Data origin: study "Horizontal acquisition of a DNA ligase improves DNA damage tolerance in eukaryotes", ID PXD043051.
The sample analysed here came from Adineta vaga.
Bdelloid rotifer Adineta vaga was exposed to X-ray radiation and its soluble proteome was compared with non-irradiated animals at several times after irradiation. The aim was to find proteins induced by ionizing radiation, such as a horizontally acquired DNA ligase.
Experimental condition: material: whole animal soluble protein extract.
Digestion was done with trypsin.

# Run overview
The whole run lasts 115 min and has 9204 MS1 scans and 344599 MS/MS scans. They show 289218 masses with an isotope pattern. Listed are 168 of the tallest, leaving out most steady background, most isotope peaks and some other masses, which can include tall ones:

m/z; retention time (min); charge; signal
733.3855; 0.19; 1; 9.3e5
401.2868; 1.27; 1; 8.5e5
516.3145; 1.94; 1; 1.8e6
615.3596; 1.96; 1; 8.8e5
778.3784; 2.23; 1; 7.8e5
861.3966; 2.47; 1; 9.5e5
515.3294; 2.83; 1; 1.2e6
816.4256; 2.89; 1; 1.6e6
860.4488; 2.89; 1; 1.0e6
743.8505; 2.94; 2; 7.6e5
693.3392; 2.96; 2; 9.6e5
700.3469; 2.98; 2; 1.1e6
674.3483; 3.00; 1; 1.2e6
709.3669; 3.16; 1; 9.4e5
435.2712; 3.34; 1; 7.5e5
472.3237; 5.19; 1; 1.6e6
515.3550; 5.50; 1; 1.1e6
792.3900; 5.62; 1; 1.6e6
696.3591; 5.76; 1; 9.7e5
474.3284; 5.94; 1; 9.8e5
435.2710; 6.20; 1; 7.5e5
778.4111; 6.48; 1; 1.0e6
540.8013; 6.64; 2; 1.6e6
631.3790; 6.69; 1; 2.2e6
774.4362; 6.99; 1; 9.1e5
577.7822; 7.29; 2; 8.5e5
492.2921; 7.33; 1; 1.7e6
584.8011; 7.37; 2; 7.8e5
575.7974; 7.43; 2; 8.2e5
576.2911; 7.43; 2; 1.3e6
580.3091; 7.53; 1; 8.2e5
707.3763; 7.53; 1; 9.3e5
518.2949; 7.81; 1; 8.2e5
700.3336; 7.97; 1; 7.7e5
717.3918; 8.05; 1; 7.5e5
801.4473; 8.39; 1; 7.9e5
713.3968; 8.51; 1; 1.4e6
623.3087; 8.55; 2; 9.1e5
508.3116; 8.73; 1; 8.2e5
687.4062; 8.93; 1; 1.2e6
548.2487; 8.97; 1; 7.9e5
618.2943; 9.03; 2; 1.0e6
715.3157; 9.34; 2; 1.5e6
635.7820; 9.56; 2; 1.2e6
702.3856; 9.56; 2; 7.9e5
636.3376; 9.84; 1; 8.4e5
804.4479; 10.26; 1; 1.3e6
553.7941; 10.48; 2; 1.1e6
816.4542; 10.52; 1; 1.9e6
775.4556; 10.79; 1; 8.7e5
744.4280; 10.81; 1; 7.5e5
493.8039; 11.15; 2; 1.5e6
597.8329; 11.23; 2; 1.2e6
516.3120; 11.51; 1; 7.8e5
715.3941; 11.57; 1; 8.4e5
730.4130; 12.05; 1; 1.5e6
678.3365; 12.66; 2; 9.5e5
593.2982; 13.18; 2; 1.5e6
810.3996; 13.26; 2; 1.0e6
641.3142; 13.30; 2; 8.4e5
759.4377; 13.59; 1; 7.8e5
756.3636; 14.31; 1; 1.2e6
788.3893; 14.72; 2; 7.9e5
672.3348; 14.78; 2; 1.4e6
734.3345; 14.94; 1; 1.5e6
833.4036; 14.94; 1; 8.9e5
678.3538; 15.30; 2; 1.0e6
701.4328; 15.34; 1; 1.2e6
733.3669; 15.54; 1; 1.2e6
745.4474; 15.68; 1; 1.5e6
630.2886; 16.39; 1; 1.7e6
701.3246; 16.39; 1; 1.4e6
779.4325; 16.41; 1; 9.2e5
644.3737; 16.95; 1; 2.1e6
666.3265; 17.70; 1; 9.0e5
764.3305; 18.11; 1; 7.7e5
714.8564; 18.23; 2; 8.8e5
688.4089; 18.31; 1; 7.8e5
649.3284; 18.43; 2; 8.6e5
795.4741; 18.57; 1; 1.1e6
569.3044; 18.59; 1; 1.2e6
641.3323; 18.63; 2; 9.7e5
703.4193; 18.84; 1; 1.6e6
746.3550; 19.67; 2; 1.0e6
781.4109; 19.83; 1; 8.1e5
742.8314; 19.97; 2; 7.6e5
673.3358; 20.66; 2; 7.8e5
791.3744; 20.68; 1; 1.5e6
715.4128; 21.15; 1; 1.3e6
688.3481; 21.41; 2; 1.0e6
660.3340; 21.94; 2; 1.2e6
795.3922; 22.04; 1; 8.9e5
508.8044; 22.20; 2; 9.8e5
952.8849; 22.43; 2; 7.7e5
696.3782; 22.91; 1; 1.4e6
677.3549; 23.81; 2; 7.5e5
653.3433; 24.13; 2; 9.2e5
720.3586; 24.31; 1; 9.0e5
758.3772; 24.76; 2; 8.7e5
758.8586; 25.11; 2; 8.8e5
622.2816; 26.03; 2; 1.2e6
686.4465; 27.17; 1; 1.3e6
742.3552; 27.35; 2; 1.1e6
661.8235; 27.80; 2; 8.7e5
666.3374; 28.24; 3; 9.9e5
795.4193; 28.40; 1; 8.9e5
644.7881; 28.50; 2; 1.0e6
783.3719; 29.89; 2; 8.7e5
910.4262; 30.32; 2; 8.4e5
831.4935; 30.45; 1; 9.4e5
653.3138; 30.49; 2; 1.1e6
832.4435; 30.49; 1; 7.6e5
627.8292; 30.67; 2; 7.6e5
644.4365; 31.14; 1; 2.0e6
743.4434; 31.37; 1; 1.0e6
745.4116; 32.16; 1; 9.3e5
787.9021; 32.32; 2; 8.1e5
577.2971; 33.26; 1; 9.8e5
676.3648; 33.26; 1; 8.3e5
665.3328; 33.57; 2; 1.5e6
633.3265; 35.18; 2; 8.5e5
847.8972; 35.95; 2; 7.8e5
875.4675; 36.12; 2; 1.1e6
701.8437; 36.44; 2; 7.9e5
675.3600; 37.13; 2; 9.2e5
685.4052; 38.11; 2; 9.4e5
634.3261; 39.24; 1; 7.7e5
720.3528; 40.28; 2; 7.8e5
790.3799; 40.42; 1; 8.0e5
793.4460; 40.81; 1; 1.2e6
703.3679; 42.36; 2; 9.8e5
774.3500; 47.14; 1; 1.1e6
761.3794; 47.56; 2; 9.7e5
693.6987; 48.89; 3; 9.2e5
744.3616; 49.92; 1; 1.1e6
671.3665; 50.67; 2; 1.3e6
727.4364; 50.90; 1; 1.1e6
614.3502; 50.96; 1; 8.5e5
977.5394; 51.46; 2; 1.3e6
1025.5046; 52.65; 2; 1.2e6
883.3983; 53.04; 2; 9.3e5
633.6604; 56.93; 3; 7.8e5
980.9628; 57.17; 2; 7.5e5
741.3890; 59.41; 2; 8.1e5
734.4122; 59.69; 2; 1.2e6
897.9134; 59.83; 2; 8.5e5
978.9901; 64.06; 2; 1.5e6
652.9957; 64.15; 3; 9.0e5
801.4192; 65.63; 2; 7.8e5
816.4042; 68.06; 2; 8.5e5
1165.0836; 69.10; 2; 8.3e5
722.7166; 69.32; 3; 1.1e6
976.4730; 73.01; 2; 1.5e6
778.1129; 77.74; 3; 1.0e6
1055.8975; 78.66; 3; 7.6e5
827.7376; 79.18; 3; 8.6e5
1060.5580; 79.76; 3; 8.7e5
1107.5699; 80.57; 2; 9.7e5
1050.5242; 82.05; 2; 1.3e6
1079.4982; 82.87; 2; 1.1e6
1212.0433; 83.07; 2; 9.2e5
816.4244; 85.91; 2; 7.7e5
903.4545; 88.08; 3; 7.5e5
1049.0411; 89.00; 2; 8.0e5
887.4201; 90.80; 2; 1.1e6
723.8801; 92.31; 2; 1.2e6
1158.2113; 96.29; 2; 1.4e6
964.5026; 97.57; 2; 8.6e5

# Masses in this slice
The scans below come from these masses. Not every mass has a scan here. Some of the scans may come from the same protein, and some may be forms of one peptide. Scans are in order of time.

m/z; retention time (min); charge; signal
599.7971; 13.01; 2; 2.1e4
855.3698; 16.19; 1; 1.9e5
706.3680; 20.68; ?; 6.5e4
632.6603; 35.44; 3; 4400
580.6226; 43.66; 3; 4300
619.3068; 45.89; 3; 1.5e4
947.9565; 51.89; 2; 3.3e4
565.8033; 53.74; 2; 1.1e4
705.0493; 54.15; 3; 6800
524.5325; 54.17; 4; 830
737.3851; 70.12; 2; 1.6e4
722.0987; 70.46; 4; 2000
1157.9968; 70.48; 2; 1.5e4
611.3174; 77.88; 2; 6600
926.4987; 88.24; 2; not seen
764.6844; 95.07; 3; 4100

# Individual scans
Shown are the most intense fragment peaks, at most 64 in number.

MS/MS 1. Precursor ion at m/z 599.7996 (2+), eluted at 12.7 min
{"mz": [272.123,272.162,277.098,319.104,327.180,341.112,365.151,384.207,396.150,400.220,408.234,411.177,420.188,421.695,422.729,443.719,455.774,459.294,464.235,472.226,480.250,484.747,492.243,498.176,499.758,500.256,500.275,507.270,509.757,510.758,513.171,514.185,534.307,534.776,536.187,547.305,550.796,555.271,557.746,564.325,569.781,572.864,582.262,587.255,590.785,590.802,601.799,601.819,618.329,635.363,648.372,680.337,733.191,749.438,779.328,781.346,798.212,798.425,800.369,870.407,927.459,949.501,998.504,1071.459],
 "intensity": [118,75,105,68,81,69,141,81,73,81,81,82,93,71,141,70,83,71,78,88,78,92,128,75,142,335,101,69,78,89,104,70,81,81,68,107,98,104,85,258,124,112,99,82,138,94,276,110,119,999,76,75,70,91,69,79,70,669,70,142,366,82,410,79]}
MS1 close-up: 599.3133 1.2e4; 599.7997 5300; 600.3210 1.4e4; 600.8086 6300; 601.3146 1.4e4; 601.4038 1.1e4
Likeliest peptide: AEAEYAFNRK
Confidence in the match: 0.90
Runners-up: none found
Fragment matches: 564.325 y4+, 635.363 y5+, 798.425 y6+, 927.459 y7+, 464.235 y7++, 998.504 y8+, 499.758 y8++, 272.123 b3+, 547.305 y4-NH3+, 618.329 y5-NH3+, 555.271 y9-H2O++, 590.785 p-H2O++

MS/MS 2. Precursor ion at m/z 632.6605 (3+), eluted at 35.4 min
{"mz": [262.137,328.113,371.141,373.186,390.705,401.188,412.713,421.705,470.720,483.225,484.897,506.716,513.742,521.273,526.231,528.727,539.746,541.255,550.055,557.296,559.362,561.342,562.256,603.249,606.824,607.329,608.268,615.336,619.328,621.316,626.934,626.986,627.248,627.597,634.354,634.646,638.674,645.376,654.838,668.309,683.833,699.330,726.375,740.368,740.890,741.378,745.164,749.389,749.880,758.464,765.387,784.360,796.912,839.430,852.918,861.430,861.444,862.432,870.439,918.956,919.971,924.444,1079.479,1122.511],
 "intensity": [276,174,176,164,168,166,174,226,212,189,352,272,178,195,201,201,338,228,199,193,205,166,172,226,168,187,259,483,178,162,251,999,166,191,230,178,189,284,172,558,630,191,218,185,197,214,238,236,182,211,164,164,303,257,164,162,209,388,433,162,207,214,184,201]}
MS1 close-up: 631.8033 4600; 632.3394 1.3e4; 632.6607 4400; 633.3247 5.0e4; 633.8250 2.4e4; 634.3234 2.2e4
Likeliest peptide: RNQPGDRDEALNILER
Confidence in the match: 0.98
Runners-up: none found
Fragment matches: 749.389 y13++, 870.439 y15++, 668.309 b6+, 412.713 b7++, 683.833 b12++, 740.368 b13++, 796.912 b14++, 861.430 b15++, 526.231 b9-NH3++, 1122.511 b10-NH3+, 852.918 b15-NH3++, 626.986 p-NH3+++

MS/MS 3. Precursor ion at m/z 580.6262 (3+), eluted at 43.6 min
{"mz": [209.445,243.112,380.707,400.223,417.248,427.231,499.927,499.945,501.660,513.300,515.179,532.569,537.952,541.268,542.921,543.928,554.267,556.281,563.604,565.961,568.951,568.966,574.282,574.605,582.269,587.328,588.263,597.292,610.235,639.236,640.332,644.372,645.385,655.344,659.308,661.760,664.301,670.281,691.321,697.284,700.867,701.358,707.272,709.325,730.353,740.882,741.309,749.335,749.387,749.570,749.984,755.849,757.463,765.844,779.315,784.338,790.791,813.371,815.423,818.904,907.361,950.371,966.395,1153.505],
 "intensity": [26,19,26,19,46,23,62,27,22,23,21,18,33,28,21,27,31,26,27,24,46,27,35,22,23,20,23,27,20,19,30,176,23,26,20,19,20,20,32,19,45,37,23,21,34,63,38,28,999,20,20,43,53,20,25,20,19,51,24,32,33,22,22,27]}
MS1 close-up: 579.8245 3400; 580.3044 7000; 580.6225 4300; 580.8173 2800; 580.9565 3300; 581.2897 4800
Likeliest peptide: NQPGDRDEALNILER
Confidence in the match: 0.90
Runners-up: none found
Fragment matches: 417.248 y3+, 644.372 y5+, 757.463 y6+, 700.867 y12++, 749.387 y13++, 499.927 y13+++, 243.112 b2+, 400.223 y3-NH3+, 513.300 y4-NH3+, 740.882 y13-NH3++, 966.395 b9-NH3+, 670.281 int. PGDRDE

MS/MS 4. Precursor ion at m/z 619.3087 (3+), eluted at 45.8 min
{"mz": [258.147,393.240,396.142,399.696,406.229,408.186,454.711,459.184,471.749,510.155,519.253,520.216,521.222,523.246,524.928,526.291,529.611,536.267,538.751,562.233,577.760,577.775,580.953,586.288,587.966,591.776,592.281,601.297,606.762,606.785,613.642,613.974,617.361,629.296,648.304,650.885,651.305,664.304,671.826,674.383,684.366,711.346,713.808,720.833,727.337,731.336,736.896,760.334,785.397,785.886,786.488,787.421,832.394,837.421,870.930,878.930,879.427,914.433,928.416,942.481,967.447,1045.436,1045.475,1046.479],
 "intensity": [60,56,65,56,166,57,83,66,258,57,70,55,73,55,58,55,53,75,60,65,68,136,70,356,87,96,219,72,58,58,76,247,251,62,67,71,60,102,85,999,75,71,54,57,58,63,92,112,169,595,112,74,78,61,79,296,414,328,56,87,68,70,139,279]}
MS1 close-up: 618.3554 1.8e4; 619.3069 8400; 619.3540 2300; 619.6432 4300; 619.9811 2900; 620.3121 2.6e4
Likeliest peptide: VWLDRDEMHGSIIER
Confidence in the match: 0.99
Runners-up: none found
Fragment matches: 617.361 y5+, 674.383 y6+, 406.229 y7++, 942.481 y8+, 471.749 y8++, 536.267 y9++, 671.826 y11++, 785.886 y13++, 878.930 y14++, 586.288 y14+++, 785.397 b6+, 914.433 b7+, 1045.475 b8+, 523.246 b8++, 591.776 b9++, 720.833 y12-NH3++, 711.346 b12-H2O++, 832.394 b14-H2O++, 613.642 p-NH3+++, 258.147 int. GSI, 879.427 y14++ iso1

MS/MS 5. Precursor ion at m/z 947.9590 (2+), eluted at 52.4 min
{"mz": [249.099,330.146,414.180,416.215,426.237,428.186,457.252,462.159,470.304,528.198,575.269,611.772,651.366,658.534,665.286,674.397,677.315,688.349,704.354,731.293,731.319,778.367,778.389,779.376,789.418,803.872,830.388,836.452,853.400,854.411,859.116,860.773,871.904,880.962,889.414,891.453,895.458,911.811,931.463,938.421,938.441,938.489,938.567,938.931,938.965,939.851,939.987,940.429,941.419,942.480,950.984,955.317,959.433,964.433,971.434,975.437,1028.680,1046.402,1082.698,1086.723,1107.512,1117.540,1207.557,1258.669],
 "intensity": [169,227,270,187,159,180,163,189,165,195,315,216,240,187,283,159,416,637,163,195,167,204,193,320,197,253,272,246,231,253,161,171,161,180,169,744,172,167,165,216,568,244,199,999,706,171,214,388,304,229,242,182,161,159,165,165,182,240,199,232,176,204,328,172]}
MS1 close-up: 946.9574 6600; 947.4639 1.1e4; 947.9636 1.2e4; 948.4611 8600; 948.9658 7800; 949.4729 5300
Likeliest peptide: KTESELSNDIIC(cam)LC(cam)GR
Confidence in the match: 0.75
Runners-up: none found
Fragment matches: 665.286 y5+, 778.367 y6+, 891.453 y7+, 1207.557 y10+, 575.269 b5+, 688.349 b6+, 889.414 b8+, 1117.540 b10+

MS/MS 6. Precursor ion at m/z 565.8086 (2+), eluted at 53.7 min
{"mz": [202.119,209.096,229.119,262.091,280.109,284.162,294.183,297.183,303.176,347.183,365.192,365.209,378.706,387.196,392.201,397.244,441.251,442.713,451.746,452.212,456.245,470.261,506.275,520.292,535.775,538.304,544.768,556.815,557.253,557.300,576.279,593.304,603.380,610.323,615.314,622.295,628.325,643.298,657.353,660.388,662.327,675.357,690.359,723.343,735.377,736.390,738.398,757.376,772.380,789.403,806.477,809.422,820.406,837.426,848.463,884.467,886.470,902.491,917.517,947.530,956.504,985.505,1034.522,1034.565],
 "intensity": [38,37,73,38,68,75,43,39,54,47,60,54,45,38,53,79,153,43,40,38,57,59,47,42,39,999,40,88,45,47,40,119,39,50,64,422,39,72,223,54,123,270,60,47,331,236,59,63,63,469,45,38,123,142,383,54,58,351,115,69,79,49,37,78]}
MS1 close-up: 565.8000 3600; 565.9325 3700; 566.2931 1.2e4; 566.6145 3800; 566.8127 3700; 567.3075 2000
Likeliest peptide: DLLNHPFFK
Confidence in the match: 0.99
Runners-up: none found
Fragment matches: 294.183 y2+, 441.251 y3+, 538.304 y4+, 675.357 y5+, 789.403 y6+, 902.491 y7+, 451.746 y7++, 229.119 b2+, 456.245 b4+, 593.304 b5+, 690.359 b6+, 837.426 b7+, 520.292 y4-H2O+, 772.380 y6-NH3+, 576.279 b5-NH3+, 820.406 b7-NH3+, 365.192 int. LNH

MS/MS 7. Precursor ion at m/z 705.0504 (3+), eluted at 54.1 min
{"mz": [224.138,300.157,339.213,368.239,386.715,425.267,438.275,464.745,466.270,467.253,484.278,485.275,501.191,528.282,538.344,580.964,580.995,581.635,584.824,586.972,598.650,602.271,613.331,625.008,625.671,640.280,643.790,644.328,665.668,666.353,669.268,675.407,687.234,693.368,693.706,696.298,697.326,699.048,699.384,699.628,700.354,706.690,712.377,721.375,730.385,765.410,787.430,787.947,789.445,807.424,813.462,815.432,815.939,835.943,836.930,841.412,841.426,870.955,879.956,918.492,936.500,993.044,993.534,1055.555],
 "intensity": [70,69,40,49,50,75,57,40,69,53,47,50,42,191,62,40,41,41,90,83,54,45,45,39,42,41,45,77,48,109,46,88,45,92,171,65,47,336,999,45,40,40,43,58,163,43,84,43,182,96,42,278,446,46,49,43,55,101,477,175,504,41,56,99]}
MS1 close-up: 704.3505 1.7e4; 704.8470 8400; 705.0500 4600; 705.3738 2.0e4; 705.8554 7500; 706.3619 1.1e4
Likeliest peptide: QLLEGLQYLHENHILHR
Confidence in the match: 0.99
Runners-up: none found
Fragment matches: 425.267 y3+, 538.344 y4+, 675.407 y5+, 789.445 y6+, 918.492 y7+, 1055.555 y8+, 528.282 y8++, 584.824 y9++, 666.353 y10++, 730.385 y11++, 815.432 y13++, 879.956 y14++, 586.972 y14+++, 936.500 y15++, 993.044 y16++, 484.278 b4+, 386.715 y6-NH3++, 721.375 y11-H2O++, 870.955 y14-H2O++, 224.138 b2-H2O+, 466.270 b4-H2O+, 467.253 b4-NH3+, 765.410 b7-NH3+, 835.943 b14-H2O++, 699.048 p-H2O+++, 699.384 p-NH3+++, 300.157 int. LEG, 815.939 y13++ iso1

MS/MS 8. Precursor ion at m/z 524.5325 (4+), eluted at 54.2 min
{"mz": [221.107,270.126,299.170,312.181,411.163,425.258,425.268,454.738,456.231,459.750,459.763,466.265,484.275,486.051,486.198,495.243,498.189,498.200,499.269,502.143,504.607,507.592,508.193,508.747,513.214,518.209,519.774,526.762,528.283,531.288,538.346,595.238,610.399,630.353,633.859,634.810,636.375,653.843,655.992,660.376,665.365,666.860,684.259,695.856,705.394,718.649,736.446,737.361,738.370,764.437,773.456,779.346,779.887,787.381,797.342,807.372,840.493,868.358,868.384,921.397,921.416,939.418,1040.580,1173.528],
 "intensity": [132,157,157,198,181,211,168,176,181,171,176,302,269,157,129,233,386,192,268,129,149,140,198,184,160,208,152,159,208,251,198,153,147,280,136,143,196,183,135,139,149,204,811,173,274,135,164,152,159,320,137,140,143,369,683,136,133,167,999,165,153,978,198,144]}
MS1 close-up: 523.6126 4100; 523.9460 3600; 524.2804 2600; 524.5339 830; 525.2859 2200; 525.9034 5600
Compared with scan 7, the neutral mass is about 18.03 Da lighter. Recurring here: that scan's y3+, y4+ and y8++.
Likeliest peptide: QLLE(-h2o)GLQYLHENHILHR
Confidence in the match: 0.55
Runners-up: QLLEGLQYLHE(-h2o)NHILHR, probability 0.05
Fragment matches (best match): 312.181 y2+, 425.258 y3+, 538.346 y4+, 459.750 y7++, 528.283 y8++, 466.265 b4+, 636.375 b6+, 764.437 b7+, 1040.580 b9+, 653.843 b11++, 519.774 y8-NH3++

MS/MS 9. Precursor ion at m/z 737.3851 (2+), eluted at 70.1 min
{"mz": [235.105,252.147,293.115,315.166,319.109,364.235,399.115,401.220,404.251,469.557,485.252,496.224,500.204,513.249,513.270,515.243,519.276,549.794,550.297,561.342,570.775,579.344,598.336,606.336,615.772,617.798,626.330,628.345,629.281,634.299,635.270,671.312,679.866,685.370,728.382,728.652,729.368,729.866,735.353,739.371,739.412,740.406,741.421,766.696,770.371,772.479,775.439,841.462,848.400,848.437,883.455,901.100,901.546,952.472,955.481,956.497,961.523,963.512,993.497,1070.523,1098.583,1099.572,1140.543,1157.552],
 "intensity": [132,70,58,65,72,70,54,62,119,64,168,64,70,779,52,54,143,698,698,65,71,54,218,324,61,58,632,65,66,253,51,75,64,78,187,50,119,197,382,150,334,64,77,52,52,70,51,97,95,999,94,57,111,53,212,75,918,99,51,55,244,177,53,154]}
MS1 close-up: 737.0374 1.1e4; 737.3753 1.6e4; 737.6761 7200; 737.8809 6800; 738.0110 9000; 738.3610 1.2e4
Likeliest peptide: DFLHIITDDSVAK
Confidence in the match: 0.99
Runners-up: none found
Fragment matches: 404.251 y4+, 519.276 y5+, 634.299 y6+, 735.353 y7+, 848.437 y8+, 961.523 y9+, 1098.583 y10+, 549.794 y10++, 606.336 y11++, 679.866 y12++, 513.249 b4+, 626.330 b5+, 739.412 b6+, 955.481 b8+, 1070.523 b9+, 1157.552 b10+, 235.105 a2+, 485.252 a4+, 598.336 a5+, 728.382 p-H2O++, 364.235 int. LHI, 550.297 y10++ iso1

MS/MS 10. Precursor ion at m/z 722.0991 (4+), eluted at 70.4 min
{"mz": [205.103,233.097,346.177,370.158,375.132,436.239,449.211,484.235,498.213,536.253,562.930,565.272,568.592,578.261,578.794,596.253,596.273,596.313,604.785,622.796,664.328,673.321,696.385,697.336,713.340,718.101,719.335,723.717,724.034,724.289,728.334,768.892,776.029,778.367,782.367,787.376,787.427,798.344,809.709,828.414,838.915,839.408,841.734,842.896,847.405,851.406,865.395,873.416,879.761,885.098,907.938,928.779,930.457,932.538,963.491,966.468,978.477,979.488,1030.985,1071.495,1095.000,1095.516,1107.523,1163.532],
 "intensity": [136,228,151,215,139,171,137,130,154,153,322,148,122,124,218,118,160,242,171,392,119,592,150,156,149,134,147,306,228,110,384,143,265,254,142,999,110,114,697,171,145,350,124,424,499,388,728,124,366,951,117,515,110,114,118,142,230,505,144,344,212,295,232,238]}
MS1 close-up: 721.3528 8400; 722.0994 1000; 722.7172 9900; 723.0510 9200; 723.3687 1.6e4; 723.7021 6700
Likeliest peptide: TMLITHMQDLQEVTHEIHYENFR
Confidence in the match: 0.99
Runners-up: none found
Fragment matches: 436.239 y3+, 565.272 y4+, 728.334 y5+, 865.395 y6+, 978.477 y7+, 1107.523 y8+, 622.796 y9++, 673.321 y10++, 449.211 y10+++, 787.376 y12++, 851.406 y13++, 907.938 y14++, 1095.000 y17++, 1163.532 y18++, 776.029 y18+++, 809.709 y19+++, 847.405 y20+++, 885.098 y21+++, 928.779 y22+++, 233.097 b2+, 346.177 b3+, 828.414 b7+, 1071.495 b9+, 536.253 b9++, 778.367 y12-H2O++, 842.896 y13-NH3++, 205.103 a2+, 375.132 int. MQD, 498.213 int. THMQ

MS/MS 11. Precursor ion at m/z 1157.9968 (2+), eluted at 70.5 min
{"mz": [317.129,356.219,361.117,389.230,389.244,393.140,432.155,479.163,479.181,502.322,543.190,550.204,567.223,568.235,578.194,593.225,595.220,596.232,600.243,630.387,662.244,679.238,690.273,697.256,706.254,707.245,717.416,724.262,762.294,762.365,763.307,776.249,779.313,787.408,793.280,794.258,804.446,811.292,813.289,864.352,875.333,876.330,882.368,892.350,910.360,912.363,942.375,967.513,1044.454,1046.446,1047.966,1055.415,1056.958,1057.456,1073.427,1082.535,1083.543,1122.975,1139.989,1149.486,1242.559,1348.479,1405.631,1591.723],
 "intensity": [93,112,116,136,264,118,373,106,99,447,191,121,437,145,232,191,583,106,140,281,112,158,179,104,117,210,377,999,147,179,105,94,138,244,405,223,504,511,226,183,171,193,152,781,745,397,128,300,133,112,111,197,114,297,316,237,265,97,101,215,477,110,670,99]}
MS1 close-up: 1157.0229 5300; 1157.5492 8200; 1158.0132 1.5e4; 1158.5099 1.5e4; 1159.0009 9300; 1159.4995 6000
Likeliest peptide: no confident match

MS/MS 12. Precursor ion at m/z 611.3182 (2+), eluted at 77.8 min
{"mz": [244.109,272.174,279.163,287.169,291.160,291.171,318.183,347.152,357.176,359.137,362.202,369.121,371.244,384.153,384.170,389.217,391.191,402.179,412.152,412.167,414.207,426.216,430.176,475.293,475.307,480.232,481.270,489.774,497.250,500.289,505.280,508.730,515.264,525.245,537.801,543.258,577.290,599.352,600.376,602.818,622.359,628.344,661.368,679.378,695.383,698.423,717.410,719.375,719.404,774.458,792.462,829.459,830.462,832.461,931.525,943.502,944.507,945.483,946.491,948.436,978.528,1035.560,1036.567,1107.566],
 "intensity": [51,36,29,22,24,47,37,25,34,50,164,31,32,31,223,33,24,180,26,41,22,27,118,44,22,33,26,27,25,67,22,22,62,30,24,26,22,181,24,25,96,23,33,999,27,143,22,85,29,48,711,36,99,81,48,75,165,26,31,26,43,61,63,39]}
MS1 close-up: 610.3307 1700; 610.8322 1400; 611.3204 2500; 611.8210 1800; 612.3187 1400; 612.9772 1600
Likeliest peptide: ADGWLGFLAGSK
Confidence in the match: 0.99
Runners-up: none found
Fragment matches: 291.171 y3+, 362.202 y4+, 475.293 y5+, 622.359 y6+, 679.378 y7+, 792.462 y8+, 978.528 y9+, 489.774 y9++, 1035.560 y10+, 430.176 b4+, 543.258 b5+, 661.368 y7-H2O+, 774.458 y8-H2O+, 481.270 y9-NH3++, 412.167 b4-H2O+, 525.245 b5-H2O+, 402.179 a4+, 515.264 a5+, 244.109 int. GW, 318.183 int. LGF, 359.137 int. DGW, 389.217 int. GFLA, 1036.567 y10+ iso1

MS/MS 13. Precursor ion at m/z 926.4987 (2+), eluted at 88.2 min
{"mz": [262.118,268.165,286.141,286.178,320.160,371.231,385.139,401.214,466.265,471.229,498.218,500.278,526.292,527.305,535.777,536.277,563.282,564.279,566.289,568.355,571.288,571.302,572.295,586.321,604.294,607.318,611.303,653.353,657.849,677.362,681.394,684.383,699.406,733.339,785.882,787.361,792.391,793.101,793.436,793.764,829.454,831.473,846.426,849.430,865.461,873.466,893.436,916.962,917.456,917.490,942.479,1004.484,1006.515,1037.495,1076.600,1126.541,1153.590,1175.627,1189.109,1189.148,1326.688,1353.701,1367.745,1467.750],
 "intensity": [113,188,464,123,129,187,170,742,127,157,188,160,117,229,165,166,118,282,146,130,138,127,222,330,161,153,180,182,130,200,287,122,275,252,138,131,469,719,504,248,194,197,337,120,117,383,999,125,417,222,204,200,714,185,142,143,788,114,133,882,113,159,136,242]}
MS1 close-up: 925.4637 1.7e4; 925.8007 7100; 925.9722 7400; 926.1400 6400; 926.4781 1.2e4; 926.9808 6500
Likeliest peptide: ATLVNSLFLTDLYPER
Confidence in the match: 0.99
Runners-up: none found
Fragment matches: 401.214 y3+, 564.279 y4+, 677.362 y5+, 792.391 y6+, 893.436 y7+, 1006.515 y8+, 1153.590 y9+, 1353.701 y11+, 1467.750 y12+, 286.178 b3+, 586.321 b6+, 699.406 b7+, 1175.627 b11+, 268.165 b3-H2O+, 681.394 b7-H2O+, 829.454 b8-NH3+, 917.490 p-H2O++
Probably co-isolated: AELEKEELQAALEDAESALEQEEAK, 3+, precursor 925.11. Ions: 604.294 y5+, 733.339 y6+, 846.426 y7+, 917.456 y8+, 942.479 b8+, 1004.484 y9+

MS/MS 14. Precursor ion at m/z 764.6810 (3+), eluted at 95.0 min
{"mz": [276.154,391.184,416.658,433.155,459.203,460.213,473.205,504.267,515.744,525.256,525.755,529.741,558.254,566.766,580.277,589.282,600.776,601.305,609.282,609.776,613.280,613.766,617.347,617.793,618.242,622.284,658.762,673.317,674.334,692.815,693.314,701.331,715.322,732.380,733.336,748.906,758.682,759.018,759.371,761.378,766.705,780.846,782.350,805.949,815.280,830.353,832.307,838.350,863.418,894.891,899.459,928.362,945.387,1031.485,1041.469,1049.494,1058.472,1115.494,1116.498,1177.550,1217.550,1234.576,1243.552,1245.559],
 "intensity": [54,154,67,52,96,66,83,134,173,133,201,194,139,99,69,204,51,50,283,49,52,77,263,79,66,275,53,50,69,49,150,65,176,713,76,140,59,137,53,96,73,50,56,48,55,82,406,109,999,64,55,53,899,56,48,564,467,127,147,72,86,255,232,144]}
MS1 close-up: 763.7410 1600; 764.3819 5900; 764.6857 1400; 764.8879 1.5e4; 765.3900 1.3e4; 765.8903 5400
Likeliest peptide: DNDSREDLLGQWMDLIDEK
Confidence in the match: 0.90
Runners-up: none found
Fragment matches: 276.154 y2+, 391.184 y3+, 504.267 y4+, 617.347 y5+, 732.380 y6+, 863.418 y7+, 1049.494 y8+, 525.256 y8++, 1177.550 y9+, 589.282 y9++, 1234.576 y10+, 617.793 y10++, 674.334 y11++, 832.307 b7+, 416.658 b7++, 945.387 b8+, 473.205 b8++, 1058.472 b9+, 529.741 b9++, 1115.494 b10+, 558.254 b10++, 1243.552 b11+, 622.284 b11++, 715.322 b12++, 780.846 b13++, 838.350 b14++, 894.891 b15++, 1031.485 y8-H2O+, 580.277 y9-H2O++, 1217.550 y10-NH3+, 609.282 y10-NH3++, 815.280 b7-NH3+, 928.362 b8-NH3+, 613.280 b11-H2O++, 613.766 b11-NH3++, 758.682 p-H2O+++, 759.018 p-NH3+++, 433.155 int. WMD, 1116.498 b10+ iso1

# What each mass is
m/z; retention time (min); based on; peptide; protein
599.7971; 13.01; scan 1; AEAEYAFNRK; TIR domain-containing protein (A0A814HUK6)
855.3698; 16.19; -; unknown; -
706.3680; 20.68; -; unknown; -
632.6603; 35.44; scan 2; RNQPGDRDEALNILER; Protein kinase domain-containing protein (A0A813QT88)
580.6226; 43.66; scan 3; NQPGDRDEALNILER; Protein kinase domain-containing protein (A0A813QT88)
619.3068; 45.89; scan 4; VWLDRDEMHGSIIER; TIR domain-containing protein (A0A814HUK6)
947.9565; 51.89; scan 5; KTESELSNDIIC(cam)LC(cam)GR (uncertain); Protein kinase domain-containing protein (A0A813QT88), if the peptide is right
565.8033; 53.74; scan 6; DLLNHPFFK; Protein kinase domain-containing protein (A0A813QT88)
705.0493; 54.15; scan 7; QLLEGLQYLHENHILHR; Protein kinase domain-containing protein (A0A813QT88)
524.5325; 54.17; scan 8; QLLE(-h2o)GLQYLHENHILHR (uncertain); Protein kinase domain-containing protein (A0A813QT88), if the peptide is right
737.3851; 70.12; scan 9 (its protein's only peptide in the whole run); DFLHIITDDSVAK; Large ribosomal subunit protein mL53 (A0A814B917) (rests on one peptide)
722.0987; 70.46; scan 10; TMLITHMQDLQEVTHEIHYENFR; Septin (A0A814XJF9)
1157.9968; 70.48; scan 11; unknown; -
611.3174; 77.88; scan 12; ADGWLGFLAGSK; TIR domain-containing protein (A0A814HUK6)
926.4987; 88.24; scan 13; ATLVNSLFLTDLYPER; Septin (A0A814XJF9)
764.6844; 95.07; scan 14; DNDSREDLLGQWMDLIDEK; Protein kinase domain-containing protein (A0A813QT88)

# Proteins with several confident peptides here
- Scans 1, 4 and 12: 3 peptides of TIR domain-containing protein (EDS130_LOCUS15515, A0A814HUK6, Adineta ricciae). These scans cover residues 531-545, 572-581 and 595-606 of its 787 residues.
- Scans 2, 3, 6, 7 and 14: 5 peptides of Protein kinase domain-containing protein (EDS130_LOCUS3427, A0A813QT88, Adineta ricciae). These scans cover residues 266-281, 723-739, 866-874 and 941-959 of its 1227 residues. Scans 5 and 8 may belong here too.
- Scans 10 and 13: 2 peptides of Septin (EDS130_LOCUS17141, A0A814XJF9, Adineta ricciae). These scans cover residues 62-77 and 289-311 of its 366 residues.